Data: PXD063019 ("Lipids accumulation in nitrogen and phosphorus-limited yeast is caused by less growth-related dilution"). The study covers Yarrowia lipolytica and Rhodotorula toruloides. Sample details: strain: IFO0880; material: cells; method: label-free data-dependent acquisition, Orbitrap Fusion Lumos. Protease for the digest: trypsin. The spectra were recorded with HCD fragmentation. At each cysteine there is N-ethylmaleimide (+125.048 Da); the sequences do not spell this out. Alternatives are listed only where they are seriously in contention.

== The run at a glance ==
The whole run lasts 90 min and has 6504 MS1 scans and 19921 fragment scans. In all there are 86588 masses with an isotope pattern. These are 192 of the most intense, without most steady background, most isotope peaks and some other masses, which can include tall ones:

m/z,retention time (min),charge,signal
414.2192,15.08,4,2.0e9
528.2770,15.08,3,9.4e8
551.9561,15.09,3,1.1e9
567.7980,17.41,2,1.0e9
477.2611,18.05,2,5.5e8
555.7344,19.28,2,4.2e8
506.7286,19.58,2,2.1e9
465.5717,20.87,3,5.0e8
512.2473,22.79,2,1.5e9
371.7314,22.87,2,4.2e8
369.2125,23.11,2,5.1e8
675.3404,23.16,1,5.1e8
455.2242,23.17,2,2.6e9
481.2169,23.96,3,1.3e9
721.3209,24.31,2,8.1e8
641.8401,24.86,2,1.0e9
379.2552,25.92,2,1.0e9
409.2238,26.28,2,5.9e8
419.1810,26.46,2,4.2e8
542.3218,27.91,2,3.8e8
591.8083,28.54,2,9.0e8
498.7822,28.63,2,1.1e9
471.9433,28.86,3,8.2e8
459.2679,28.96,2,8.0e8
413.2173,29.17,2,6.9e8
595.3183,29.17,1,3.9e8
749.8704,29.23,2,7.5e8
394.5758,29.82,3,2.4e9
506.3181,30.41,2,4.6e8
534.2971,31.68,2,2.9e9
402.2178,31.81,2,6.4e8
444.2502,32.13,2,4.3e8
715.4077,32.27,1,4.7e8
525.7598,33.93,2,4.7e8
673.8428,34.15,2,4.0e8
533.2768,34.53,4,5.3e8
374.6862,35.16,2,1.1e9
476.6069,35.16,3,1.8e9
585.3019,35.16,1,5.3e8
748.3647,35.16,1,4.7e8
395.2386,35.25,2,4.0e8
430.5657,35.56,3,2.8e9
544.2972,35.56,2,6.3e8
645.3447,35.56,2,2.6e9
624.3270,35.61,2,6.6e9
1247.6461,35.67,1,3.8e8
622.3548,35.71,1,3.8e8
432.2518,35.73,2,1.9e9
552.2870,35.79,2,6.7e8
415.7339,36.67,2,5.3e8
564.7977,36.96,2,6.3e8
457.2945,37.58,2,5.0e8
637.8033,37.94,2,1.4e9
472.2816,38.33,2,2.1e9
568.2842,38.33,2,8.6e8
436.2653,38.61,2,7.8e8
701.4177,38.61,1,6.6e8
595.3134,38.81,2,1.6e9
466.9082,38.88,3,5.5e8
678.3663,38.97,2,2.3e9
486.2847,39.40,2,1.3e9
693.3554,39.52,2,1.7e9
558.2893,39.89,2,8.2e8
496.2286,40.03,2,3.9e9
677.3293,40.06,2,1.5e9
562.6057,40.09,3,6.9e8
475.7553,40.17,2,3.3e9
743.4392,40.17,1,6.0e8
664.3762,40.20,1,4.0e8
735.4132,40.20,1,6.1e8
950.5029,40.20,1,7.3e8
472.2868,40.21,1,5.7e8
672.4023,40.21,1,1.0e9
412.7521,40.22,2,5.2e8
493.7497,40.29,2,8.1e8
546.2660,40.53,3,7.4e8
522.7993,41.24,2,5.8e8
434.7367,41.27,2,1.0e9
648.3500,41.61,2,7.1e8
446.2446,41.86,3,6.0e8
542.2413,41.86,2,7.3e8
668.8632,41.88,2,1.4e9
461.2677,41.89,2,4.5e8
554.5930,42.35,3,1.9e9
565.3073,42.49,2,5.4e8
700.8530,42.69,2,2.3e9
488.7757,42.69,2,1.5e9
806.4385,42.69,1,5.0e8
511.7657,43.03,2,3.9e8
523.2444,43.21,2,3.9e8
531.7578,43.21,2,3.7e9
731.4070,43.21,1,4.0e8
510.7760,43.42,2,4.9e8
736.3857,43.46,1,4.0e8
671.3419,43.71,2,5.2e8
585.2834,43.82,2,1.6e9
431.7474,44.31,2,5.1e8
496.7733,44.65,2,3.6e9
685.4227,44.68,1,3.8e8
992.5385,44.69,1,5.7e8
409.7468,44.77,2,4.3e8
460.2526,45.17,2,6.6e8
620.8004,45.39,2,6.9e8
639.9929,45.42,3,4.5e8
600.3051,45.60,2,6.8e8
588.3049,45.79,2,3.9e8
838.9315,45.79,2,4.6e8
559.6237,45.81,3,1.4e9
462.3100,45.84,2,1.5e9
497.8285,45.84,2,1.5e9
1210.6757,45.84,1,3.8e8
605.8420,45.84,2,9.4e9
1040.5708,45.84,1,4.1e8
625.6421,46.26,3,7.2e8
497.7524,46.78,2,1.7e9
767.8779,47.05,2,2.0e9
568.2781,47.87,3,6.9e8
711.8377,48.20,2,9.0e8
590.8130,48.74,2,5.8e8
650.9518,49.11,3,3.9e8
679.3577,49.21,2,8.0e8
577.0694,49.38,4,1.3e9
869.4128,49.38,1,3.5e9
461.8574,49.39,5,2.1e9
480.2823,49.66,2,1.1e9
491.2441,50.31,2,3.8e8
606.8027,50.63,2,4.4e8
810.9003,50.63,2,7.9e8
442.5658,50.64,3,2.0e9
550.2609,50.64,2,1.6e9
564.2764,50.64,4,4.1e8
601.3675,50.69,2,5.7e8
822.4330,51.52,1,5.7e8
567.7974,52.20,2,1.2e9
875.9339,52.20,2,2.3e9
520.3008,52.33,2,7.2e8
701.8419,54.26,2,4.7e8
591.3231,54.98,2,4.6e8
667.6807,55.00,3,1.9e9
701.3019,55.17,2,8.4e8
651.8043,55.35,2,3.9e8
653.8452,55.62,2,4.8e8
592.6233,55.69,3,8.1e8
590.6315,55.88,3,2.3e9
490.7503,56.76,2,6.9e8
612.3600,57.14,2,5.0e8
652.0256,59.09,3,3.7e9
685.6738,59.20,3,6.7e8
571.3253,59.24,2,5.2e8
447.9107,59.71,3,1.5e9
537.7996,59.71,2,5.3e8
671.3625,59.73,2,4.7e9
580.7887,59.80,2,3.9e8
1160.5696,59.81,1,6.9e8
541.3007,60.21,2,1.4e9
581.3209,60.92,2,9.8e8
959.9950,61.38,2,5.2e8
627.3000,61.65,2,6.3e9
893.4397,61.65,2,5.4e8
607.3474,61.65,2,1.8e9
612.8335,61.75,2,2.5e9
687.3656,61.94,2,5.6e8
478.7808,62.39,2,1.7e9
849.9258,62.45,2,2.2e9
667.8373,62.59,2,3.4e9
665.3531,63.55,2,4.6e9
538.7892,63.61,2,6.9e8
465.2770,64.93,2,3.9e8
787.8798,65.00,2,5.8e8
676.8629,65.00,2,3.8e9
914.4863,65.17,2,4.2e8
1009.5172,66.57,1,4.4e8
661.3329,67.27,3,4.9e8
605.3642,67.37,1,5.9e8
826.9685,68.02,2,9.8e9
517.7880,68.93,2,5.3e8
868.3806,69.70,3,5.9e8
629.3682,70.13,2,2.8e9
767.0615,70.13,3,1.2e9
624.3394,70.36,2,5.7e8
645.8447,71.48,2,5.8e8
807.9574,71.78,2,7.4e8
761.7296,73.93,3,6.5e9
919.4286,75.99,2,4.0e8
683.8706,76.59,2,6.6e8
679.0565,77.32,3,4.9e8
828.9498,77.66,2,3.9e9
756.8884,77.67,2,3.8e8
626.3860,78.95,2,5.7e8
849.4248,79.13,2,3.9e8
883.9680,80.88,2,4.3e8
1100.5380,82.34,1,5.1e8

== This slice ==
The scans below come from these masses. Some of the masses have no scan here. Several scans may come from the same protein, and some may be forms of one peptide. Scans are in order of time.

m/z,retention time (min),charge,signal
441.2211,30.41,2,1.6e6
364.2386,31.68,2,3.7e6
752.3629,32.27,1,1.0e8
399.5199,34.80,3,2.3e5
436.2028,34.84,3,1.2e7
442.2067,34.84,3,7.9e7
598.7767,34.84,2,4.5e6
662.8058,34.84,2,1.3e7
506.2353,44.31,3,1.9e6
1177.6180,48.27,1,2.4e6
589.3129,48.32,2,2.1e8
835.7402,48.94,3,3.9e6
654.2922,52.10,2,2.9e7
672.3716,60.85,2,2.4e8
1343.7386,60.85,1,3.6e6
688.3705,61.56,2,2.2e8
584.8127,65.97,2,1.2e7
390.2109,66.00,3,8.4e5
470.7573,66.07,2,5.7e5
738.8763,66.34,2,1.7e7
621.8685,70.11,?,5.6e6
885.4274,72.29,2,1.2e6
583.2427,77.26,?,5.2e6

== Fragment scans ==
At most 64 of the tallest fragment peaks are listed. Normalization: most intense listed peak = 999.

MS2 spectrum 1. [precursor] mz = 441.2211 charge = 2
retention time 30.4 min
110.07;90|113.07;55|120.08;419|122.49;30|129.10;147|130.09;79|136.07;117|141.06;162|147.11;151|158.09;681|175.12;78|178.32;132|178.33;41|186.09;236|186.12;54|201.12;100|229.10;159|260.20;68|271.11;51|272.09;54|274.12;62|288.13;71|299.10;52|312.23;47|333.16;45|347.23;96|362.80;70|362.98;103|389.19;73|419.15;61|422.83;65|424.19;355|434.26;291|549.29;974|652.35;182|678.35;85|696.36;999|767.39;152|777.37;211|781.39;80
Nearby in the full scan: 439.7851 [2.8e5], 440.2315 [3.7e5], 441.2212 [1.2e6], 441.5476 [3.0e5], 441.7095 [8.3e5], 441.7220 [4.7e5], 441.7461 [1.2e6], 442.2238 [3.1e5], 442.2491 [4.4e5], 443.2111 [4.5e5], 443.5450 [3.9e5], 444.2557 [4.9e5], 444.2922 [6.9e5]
Best hit: NAFDSSLK
Estimated confidence: very high
Source protein: Phosphoribosylformylglycinamidine synthase (FGENESH: predicted gene_6.483, A0A0K3CGM3)
Explained peaks:
mz,ion
120.08,imm F
129.10,y1-18
130.09,y1-17
147.11,y1
158.09,a2
186.09,b2
201.12,internal SL
260.20,y2
333.16,b3
347.23,y3
434.26,y4
549.29,y5
678.35,y6-18
696.36,y6
767.39,y7

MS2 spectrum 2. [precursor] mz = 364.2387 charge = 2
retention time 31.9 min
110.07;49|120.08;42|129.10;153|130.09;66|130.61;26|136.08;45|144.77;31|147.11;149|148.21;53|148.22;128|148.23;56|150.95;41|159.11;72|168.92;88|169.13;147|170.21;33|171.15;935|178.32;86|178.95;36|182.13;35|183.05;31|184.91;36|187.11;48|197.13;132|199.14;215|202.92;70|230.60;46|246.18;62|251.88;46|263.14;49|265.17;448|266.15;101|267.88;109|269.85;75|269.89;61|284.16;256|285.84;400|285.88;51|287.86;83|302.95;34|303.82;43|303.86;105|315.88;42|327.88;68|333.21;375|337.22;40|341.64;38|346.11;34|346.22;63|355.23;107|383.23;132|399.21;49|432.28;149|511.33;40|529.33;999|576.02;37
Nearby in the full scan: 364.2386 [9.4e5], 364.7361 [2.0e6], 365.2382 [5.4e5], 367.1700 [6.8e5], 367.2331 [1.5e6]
Best hit: VVPVSVK
Estimated confidence: high
Source protein: RHTO0S05e05402g1_1 (RHTO0S_05e05402g, A0A061B0S9)
Explained peaks:
mz,ion
129.10,y1-18
130.09,y1-17
147.11,y1
159.11,internal VS-28
169.13,internal VP-28
171.15,a2
187.11,internal VS
197.13,internal VP
199.14,b2
246.18,y2
265.17,y5^2
266.15,internal PVS-18
284.16,internal PVS
333.21,y3
355.23,precursor-18^2
383.23,internal VPVS
432.28,y4
511.33,y5-18
529.33,y5

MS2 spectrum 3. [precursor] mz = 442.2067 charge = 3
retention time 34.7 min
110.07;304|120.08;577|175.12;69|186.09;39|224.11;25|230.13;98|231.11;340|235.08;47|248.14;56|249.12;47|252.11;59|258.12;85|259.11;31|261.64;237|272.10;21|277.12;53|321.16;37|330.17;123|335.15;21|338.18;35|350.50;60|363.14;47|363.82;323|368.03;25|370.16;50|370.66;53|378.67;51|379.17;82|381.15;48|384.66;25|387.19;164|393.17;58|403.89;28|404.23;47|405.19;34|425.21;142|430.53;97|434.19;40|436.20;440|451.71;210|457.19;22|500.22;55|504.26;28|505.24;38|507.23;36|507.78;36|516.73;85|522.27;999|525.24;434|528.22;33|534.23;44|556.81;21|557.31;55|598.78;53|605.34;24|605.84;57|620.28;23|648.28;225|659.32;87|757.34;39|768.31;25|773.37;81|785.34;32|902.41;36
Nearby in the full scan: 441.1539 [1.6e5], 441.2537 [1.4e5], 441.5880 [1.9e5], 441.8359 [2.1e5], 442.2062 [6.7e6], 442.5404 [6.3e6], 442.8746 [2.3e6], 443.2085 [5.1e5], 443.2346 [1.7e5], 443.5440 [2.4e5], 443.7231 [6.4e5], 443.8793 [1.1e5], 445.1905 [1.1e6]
Best hit: QFFENHPSYR
Estimated confidence: very high
Source protein: Vacuolar protein sorting-associated protein 1 (FGENESH: predicted gene_7.143, A0A0K3CH27)
Explained peaks:
mz,ion
110.07,imm H
120.08,imm F
175.12,y1
224.11,internal NH-28
248.14,a2
249.12,internal FE-28
252.11,internal NH
258.12,b2-18
259.11,b2-17
261.64,y4^2
277.12,internal FE
321.16,y2-17
330.17,y5^2
338.18,y2
350.50,y8^3
363.14,internal ENH-18
378.67,y6-17^2
381.15,internal ENH
387.19,y6^2
393.17,b6-18^2
405.19,b3-18
425.21,y3
436.20,precursor-18^3
451.71,y7^2
504.26,y4-18
505.24,y4-17
516.73,y8-17^2
522.27,y4
525.24,y8^2
528.22,internal FENH
534.23,b4-18
598.78,y9^2
648.28,b5-18
659.32,y5
773.37,y6
785.34,b6-18
902.41,y7

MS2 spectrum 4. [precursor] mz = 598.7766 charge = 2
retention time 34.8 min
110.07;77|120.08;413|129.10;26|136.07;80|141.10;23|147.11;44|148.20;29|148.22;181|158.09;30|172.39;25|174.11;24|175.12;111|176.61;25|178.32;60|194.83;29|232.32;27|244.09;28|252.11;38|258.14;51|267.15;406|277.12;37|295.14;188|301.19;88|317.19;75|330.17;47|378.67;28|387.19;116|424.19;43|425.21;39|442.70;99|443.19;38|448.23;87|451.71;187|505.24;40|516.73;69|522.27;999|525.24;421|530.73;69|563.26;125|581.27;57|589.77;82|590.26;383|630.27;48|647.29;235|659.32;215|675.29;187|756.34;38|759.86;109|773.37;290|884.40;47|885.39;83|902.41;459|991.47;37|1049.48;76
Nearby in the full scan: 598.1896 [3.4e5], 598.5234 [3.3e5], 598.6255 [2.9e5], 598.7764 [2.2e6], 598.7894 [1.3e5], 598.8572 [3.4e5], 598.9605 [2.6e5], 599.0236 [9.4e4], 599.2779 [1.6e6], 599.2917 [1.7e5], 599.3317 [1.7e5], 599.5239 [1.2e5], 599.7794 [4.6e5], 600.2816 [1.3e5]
Relative to scan 3, the neutral mass is about 128.06 Da lighter. The two peak together, so the shorter may have broken off the longer in the ion source. Shared peaks include that scan's y4, y5, y5^2, y6, y6^2, y7, y7^2 and y8^2.
Best hit: FFENHPSYR
Estimated confidence: very high
Source protein: Vacuolar protein sorting-associated protein 1 (FGENESH: predicted gene_7.143, A0A0K3CH27)
Explained peaks:
mz,ion
110.07,imm H
120.08,imm F
136.07,imm Y
158.09,y1-17
175.12,y1
244.09,internal EN
267.15,a2
277.12,internal FE
295.14,b2
330.17,y5^2
378.67,y6-17^2
387.19,y6^2
424.19,b3
442.70,y7-18^2
443.19,y7-17^2
451.71,y7^2
505.24,y4-17
516.73,y8-17^2
522.27,y4
525.24,y8^2
589.77,precursor-18^2
590.26,precursor-17^2
647.29,a5
659.32,y5
675.29,b5
756.34,y6-17
773.37,y6
884.40,y7-18
885.39,y7-17
902.41,y7
1049.48,y8

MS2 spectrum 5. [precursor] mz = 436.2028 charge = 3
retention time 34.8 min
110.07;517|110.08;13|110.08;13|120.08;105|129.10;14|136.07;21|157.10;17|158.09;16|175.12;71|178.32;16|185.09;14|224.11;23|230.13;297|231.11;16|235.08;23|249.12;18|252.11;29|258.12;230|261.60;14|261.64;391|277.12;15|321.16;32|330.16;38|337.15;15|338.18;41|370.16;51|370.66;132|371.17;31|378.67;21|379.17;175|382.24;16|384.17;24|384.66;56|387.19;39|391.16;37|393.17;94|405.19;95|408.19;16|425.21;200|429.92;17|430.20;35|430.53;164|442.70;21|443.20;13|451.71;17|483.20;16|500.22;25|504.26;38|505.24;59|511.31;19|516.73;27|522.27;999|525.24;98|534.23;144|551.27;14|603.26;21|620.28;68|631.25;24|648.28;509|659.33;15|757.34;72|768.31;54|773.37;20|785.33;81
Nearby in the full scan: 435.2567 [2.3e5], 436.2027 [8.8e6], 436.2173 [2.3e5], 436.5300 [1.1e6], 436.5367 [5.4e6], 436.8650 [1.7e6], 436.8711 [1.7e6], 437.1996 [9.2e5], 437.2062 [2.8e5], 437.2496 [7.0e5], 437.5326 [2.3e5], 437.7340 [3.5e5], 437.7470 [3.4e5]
Best hit: none found

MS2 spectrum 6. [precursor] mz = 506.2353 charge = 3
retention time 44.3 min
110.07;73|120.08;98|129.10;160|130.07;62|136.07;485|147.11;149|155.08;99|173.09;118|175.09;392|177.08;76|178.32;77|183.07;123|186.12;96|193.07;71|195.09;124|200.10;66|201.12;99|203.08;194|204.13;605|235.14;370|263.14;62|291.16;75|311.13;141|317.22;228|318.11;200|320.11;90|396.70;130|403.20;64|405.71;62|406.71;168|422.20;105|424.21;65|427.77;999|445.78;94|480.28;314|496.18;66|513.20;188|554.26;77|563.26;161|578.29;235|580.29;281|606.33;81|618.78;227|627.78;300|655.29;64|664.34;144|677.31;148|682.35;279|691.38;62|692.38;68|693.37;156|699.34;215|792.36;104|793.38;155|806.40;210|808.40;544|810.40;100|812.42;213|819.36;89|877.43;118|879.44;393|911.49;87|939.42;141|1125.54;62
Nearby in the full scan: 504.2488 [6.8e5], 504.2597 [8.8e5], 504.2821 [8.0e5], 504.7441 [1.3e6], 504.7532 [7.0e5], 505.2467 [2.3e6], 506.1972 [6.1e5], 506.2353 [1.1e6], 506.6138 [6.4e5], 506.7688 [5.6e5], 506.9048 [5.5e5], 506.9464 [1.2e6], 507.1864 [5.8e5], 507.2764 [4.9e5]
Best hit: YVESVFHTEYDK
Estimated confidence: very high
Source protein: Uncharacterized protein (AAT19DRAFT_15463, A0A2T0A7K0)
Explained peaks:
mz,ion
110.07,imm H
120.08,imm F
129.10,y1-18
136.07,imm Y
147.11,y1
235.14,a2
263.14,b2
554.26,y4
563.26,y9^2
578.29,b5
618.78,y10-18^2
627.78,y10^2
655.29,y5
677.31,y11^2
792.36,y6
939.42,y7
1125.54,y9

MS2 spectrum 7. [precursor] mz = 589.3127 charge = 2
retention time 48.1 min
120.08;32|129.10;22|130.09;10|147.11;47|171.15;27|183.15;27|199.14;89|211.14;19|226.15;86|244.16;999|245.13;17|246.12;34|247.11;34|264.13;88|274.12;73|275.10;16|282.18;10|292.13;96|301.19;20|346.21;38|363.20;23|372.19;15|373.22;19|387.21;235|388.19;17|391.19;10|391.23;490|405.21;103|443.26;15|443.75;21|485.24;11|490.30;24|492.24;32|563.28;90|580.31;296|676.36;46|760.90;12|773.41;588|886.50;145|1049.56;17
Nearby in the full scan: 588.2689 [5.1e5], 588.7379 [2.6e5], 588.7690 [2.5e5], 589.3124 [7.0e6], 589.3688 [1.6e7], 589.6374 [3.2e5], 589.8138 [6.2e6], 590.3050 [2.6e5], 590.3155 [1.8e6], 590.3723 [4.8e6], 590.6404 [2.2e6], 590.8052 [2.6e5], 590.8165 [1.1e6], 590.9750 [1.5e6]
Best hit: QYLPLAESTR
Estimated confidence: very high
Source protein: Phosphoribosylformylglycinamidine synthase (FGENESH: predicted gene_6.483, A0A0K3CGM3)
Explained peaks:
mz,ion
183.15,internal LP-28
211.14,internal LP
264.13,a2
274.12,b2-18
275.10,b2-17
282.18,internal PLA
292.13,b2
363.20,y3
387.21,y7^2
388.19,b3-17
405.21,b3
443.75,y8^2
485.24,b4-17
492.24,y4
563.28,y5
580.31,precursor-18^2
676.36,y6
773.41,y7
886.50,y8
1049.56,y9

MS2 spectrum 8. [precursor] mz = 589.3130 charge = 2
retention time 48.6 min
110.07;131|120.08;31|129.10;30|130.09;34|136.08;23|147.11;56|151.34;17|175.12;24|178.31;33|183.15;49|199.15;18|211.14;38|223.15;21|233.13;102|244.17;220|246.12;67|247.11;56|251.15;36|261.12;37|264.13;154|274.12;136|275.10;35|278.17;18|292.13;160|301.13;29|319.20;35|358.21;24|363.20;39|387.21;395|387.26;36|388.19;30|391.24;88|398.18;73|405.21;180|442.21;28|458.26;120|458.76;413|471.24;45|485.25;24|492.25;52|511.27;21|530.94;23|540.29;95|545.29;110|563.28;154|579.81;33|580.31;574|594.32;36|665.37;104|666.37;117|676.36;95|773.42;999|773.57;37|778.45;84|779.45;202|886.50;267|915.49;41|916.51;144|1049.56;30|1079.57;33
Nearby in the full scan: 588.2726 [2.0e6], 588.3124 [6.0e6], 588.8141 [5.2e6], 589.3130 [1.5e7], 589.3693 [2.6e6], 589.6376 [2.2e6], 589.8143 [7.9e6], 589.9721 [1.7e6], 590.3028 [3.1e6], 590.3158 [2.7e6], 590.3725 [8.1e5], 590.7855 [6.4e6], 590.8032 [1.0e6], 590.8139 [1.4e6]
The same precursor as scan 7 and at about the same time. The peaks in common include that scan's y3, y4, y5, y6, y7, y7^2, y8 and y9.
Best hit: QYLPLAESTR
Estimated confidence: very high
Source protein: Phosphoribosylformylglycinamidine synthase (FGENESH: predicted gene_6.483, A0A0K3CGM3)
Explained peaks:
mz,ion
136.08,imm Y
175.12,y1
183.15,internal LP-28
211.14,internal LP
264.13,a2
274.12,b2-18
275.10,b2-17
292.13,b2
363.20,y3
387.21,y7^2
388.19,b3-17
405.21,b3
485.25,b4-17
492.25,y4
563.28,y5
580.31,precursor-18^2
676.36,y6
773.42,y7
886.50,y8
1049.56,y9

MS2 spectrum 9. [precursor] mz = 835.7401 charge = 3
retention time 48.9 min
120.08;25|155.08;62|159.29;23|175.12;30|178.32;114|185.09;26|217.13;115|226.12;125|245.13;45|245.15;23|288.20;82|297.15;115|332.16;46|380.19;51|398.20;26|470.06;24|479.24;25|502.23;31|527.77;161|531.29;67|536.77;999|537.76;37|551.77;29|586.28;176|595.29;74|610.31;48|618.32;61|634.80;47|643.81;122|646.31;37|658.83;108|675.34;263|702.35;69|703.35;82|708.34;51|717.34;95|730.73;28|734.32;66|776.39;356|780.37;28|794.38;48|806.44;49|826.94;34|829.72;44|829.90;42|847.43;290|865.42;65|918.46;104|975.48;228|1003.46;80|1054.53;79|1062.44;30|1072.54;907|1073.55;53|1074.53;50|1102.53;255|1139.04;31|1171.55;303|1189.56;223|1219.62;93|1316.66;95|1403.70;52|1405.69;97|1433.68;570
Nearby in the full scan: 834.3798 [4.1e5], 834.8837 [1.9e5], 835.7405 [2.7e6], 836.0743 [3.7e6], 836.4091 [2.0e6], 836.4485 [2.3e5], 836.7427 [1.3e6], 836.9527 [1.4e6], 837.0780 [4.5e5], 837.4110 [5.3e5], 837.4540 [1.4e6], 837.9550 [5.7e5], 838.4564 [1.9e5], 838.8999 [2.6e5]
Best hit: VETH(ox)NHPTAVSPFPGAATGSGGEIR
Estimated confidence: very low
Other candidates: VETHNH(ox)PTAVSPFPGAATGSGGEIR (very low)
Source protein: Phosphoribosylformylglycinamidine synthase (FGENESH: predicted gene_6.483, A0A0K3CGM3), if the peptide is right
Explained peaks (best match):
mz,ion
120.08,imm F
155.08,internal PG
175.12,y1
185.09,internal SP
217.13,internal PF-28
226.12,internal PGA
245.13,internal PF
288.20,y2
297.15,internal PGAA
332.16,internal SPF
398.20,internal PGAAT
479.24,y11-18^2
502.23,b9^2
527.77,y12-18^2
531.29,y5
536.77,y12^2
551.77,b10^2
586.28,b11-18^2
595.29,b11^2
610.31,y13^2
618.32,y6
634.80,b12-18^2
643.81,b12^2
658.83,y14^2
675.34,y7
702.35,y15^2
708.34,b13-18^2
717.34,b13^2
734.32,b6
776.39,y8
794.38,b15^2
829.90,b16^2
847.43,y9
865.42,b17^2
918.46,y10
975.48,y11
1003.46,b9
1054.53,y12-18
1072.54,y12
1074.53,a10
1102.53,b10
1139.04,y23^2
1171.55,b11-18
1189.56,b11
1219.62,y13
1316.66,y14
1403.70,y15
1405.69,a13
1433.68,b13

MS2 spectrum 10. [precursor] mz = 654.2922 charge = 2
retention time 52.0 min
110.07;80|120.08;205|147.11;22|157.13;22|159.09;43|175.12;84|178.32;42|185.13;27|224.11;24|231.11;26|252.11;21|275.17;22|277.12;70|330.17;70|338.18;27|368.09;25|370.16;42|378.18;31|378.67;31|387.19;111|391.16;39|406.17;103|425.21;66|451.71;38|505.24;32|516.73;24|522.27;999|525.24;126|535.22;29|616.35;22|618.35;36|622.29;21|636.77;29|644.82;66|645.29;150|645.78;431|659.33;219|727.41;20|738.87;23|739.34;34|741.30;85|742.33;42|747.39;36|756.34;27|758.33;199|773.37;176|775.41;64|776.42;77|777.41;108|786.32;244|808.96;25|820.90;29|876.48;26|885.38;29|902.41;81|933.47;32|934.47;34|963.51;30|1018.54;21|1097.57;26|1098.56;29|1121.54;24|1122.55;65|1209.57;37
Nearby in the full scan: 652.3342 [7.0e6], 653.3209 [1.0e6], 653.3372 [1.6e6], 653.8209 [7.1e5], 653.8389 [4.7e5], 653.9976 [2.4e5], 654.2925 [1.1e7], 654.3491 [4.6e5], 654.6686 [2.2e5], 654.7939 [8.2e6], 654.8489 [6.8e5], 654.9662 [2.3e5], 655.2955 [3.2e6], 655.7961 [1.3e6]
Against scan 3, the neutral mass is about 17.03 Da lighter. The peaks in common include scan 3's y4, y5, y5^2, y6, y6^2, y7, y7^2 and y8^2.
Best hit: (pyro)-QFFENHPSYR
Estimated confidence: very high
Source protein: Vacuolar protein sorting-associated protein 1 (FGENESH: predicted gene_7.143, A0A0K3CH27)
Explained peaks:
mz,ion
110.07,imm H
120.08,imm F
175.12,y1
224.11,internal NH-28
231.11,a2
252.11,internal NH
277.12,internal FE
330.17,y5^2
338.18,y2
378.18,a3
378.67,y6-17^2
387.19,y6^2
391.16,internal FEN
406.17,b3
425.21,y3
451.71,y7^2
505.24,y4-17
516.73,y8-17^2
522.27,y4
525.24,y8^2
535.22,b4
645.29,precursor-18^2
645.78,precursor-17^2
659.33,y5
756.34,y6-17
758.33,a6
773.37,y6
786.32,b6
885.38,y7-17
902.41,y7

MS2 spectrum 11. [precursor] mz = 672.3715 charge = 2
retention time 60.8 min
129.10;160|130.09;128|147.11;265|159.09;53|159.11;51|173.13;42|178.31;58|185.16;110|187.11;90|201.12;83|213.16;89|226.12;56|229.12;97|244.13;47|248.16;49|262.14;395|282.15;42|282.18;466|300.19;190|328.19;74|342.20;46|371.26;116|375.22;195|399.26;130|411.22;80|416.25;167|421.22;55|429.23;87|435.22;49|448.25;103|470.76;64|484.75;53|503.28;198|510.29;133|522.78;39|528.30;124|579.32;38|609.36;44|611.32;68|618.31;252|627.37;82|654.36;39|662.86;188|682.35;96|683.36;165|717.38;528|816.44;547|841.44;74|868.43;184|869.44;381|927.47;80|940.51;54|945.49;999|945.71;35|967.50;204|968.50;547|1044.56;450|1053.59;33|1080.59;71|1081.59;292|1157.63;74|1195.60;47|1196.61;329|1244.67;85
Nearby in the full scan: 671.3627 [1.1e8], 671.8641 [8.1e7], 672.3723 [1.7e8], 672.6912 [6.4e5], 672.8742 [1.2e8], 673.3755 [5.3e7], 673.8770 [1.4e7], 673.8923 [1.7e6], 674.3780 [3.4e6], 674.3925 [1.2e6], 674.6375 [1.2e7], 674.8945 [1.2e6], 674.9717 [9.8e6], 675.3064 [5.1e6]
Best hit: VSLVEVVDSPATK
Estimated confidence: very high
Source protein: Phosphoribosylformylglycinamidine synthase (FGENESH: predicted gene_6.483, A0A0K3CGM3)
Explained peaks:
mz,ion
129.10,y1-18
130.09,y1-17
147.11,y1
159.11,a2
173.13,internal SL-28
185.16,internal LV-28
187.11,b2
201.12,internal SL
213.16,internal LV
229.12,internal VE
248.16,y2
282.18,b3-18
300.19,b3
328.19,internal VEV
342.20,internal LVE
371.26,a4
399.26,b4
416.25,y4
429.23,internal SLVE
503.28,y5
510.29,b5-18
522.78,y10^2
528.30,b5
579.32,y11^2
609.36,b6-18
618.31,y6
627.37,b6
717.38,y7
816.44,y8
927.47,y9-18
945.49,y9
1044.56,y10
1157.63,y11
1244.67,y12

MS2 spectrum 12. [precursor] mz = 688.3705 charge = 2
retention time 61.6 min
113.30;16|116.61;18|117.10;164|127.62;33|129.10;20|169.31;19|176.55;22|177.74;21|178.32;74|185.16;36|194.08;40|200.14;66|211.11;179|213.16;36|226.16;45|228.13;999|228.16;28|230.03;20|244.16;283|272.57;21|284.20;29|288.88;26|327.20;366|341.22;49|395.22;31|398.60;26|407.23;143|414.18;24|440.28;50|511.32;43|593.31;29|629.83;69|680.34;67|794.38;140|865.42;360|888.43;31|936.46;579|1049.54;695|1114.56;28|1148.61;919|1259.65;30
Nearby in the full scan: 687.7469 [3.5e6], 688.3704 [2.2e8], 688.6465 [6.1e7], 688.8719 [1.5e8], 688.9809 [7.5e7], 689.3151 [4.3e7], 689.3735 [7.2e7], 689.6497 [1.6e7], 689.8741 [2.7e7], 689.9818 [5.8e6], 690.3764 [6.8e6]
Best hit: VQVLAANSWYPK
Estimated confidence: very high
Source protein: Phosphoribosylformylglycinamidine synthase (FGENESH: predicted gene_6.483, A0A0K3CGM3)
Explained peaks:
mz,ion
129.10,y1-18
185.16,internal VL-28
200.14,a2
211.11,b2-17
213.16,internal VL
226.16,y2-18
228.13,b2
244.16,y2
284.20,internal VLA
327.20,b3
341.22,internal QVL
407.23,y3
440.28,b4
511.32,b5
593.31,y4
629.83,y11-18^2
680.34,y5
794.38,y6
865.42,y7
936.46,y8
1049.54,y9
1148.61,y10

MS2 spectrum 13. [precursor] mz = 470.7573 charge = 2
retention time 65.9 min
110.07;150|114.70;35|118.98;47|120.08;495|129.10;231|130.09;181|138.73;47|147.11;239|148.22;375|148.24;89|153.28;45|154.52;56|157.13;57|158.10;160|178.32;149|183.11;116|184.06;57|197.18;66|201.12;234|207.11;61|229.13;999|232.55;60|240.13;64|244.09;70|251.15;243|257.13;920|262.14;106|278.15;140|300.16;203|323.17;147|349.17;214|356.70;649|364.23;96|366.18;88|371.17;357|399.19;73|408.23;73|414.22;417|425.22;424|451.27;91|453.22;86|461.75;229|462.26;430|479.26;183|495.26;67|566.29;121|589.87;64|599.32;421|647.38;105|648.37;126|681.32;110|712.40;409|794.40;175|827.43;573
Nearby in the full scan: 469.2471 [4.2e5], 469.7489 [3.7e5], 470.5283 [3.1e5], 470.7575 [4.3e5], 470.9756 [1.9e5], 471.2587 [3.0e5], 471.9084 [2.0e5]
Best hit: LDLHLSDK
Estimated confidence: very high
Source protein: Uncharacterized protein (AAT19DRAFT_15463, A0A2T0A7K0)
Explained peaks:
mz,ion
110.07,imm H
129.10,y1-18
130.09,y1-17
147.11,y1
201.12,a2
240.13,b4^2
251.15,internal LH
262.14,y2
300.16,y5^2
349.17,y3
356.70,y6^2
364.23,internal LHL
366.18,internal DLH
414.22,y7^2
451.27,a4
461.75,precursor-18^2
462.26,y4
479.26,b4
599.32,y5
712.40,y6
794.40,b7
827.43,y7

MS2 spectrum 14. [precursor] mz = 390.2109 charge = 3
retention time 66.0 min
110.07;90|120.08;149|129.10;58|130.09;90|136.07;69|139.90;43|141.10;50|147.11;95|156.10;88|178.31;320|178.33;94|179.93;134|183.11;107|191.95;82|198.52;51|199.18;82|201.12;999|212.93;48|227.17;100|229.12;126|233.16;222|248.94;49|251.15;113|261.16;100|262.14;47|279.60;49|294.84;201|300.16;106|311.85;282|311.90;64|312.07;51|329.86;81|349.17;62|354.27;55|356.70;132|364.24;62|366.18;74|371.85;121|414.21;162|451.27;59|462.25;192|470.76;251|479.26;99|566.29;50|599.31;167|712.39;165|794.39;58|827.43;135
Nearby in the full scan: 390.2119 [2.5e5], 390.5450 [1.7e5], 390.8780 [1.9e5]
Relative to scan 13, the neutral mass is about 228.11 Da heavier. Recurring here: that scan's y3, y4, y5, y5^2, y6, y6^2, y7 and y7^2.
Best hit: DILDLHLSDK
Estimated confidence: very high
Source protein: Uncharacterized protein (AAT19DRAFT_15463, A0A2T0A7K0)
Explained peaks:
mz,ion
110.07,imm H
129.10,y1-18
130.09,y1-17
147.11,y1
199.18,internal IL-28
201.12,a2
227.17,internal IL
229.12,b2
251.15,internal LH
262.14,y2
300.16,y5^2
349.17,y3
356.70,y6^2
366.18,internal DLH
414.21,y7^2
451.27,internal LHLS
462.25,y4
470.76,y8^2
479.26,internal LDLH
599.31,y5
712.39,y6
827.43,y7

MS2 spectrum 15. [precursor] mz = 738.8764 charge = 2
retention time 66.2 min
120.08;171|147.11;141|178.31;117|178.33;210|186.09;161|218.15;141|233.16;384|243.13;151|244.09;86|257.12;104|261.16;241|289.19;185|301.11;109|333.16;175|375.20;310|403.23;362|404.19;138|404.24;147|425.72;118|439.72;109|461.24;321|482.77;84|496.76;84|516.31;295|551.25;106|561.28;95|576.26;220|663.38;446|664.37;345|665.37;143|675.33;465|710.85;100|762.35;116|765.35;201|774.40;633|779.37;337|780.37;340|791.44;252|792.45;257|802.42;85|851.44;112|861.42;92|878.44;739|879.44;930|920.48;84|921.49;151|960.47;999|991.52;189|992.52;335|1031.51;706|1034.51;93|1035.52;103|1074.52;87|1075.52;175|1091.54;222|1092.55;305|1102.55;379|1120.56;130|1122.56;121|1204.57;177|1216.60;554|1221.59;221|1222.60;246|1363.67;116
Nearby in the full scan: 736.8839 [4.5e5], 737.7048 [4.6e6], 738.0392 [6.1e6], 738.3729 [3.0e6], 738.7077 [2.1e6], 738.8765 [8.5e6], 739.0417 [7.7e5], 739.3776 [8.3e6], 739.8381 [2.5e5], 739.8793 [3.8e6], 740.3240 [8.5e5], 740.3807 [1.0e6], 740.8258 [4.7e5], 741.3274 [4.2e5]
Best hit: IFNAAWVVDGQEK
Estimated confidence: very high
Source protein: Phosphoribosylformylglycinamidine synthase (FGENESH: predicted gene_6.483, A0A0K3CGM3)
Explained peaks:
mz,ion
120.08,imm F
147.11,y1
233.16,a2
257.12,internal NAA
261.16,b2
301.11,internal DGQ
333.16,internal FNA
375.20,b3
461.24,y4
576.26,y5
675.33,y6
774.40,y7
802.42,b7
960.47,y8
1031.51,y9
1102.55,y10
1216.60,y11
1363.67,y12
Likely co-fragmented peptide: LGEHNIDVLEGNEQFINAAK [z=3] - y2 218.15, y3 289.19, y4 403.23, y5 516.31, y6 663.38, b7 779.37, y7 791.44, b8 878.44, y8 920.48, b9 991.52, y10 1091.54, b10 1120.56

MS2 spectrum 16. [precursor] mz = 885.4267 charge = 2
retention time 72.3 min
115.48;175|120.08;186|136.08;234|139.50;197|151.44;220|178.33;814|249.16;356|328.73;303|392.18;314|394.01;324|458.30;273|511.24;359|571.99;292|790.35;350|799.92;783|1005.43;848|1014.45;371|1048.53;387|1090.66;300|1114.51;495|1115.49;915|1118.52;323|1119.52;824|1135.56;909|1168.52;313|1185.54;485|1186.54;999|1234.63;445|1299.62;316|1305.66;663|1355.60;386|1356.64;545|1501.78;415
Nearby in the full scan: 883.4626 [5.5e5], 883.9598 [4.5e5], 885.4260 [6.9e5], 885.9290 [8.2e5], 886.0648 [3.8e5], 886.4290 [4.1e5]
Best hit: no peptide assigned

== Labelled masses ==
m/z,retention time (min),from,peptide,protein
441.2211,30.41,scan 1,NAFDSSLK,Phosphoribosylformylglycinamidine synthase (A0A0K3CGM3)
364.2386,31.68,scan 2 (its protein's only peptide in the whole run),VVPVSVK,RHTO0S05e05402g1_1 (A0A061B0S9) (rests on one peptide)
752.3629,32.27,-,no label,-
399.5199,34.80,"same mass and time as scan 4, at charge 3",FFENHPSYR,Vacuolar protein sorting-associated protein 1 (A0A0K3CH27)
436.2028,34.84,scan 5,no label,-
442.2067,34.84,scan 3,QFFENHPSYR,Vacuolar protein sorting-associated protein 1 (A0A0K3CH27)
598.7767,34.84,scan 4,FFENHPSYR,Vacuolar protein sorting-associated protein 1 (A0A0K3CH27)
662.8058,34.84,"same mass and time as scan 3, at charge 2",QFFENHPSYR,Vacuolar protein sorting-associated protein 1 (A0A0K3CH27)
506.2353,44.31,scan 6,YVESVFHTEYDK,Uncharacterized protein (A0A2T0A7K0)
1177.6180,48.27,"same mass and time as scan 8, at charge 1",QYLPLAESTR,Phosphoribosylformylglycinamidine synthase (A0A0K3CGM3)
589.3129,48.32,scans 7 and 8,QYLPLAESTR,Phosphoribosylformylglycinamidine synthase (A0A0K3CGM3)
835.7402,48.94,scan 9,VETH(ox)NHPTAVSPFPGAATGSGGEIR (only a guess),"Phosphoribosylformylglycinamidine synthase (A0A0K3CGM3), if the peptide is right"
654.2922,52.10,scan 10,(pyro)-QFFENHPSYR,Vacuolar protein sorting-associated protein 1 (A0A0K3CH27)
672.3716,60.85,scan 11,VSLVEVVDSPATK,Phosphoribosylformylglycinamidine synthase (A0A0K3CGM3)
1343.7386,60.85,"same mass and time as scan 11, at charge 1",VSLVEVVDSPATK,Phosphoribosylformylglycinamidine synthase (A0A0K3CGM3)
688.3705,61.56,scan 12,VQVLAANSWYPK,Phosphoribosylformylglycinamidine synthase (A0A0K3CGM3)
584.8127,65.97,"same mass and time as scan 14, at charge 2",DILDLHLSDK,Uncharacterized protein (A0A2T0A7K0)
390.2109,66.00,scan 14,DILDLHLSDK,Uncharacterized protein (A0A2T0A7K0)
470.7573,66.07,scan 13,LDLHLSDK,Uncharacterized protein (A0A2T0A7K0)
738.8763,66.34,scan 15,IFNAAWVVDGQEK,Phosphoribosylformylglycinamidine synthase (A0A0K3CGM3)
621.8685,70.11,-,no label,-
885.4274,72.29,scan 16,no label,-
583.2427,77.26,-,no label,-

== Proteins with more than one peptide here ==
- Scans 1, 7, 8, 11, 12 and 15: 5 peptides of Phosphoribosylformylglycinamidine synthase (FGENESH: predicted gene_6.483, A0A0K3CGM3). These scans cover residues 250-262, 662-679, 1238-1250 and 1335-1346 of its 1370 residues. Scan 9 may belong here too.
- Scans 3, 4 and 10: 2 peptides of Vacuolar protein sorting-associated protein 1 (FGENESH: predicted gene_7.143, A0A0K3CH27). These scans cover residues 279-288 of its 702 residues.
- Scans 6, 13 and 14: 3 peptides of Uncharacterized protein (AAT19DRAFT_15463, A0A2T0A7K0). These scans cover residues 505-516 and 556-565 of its 721 residues.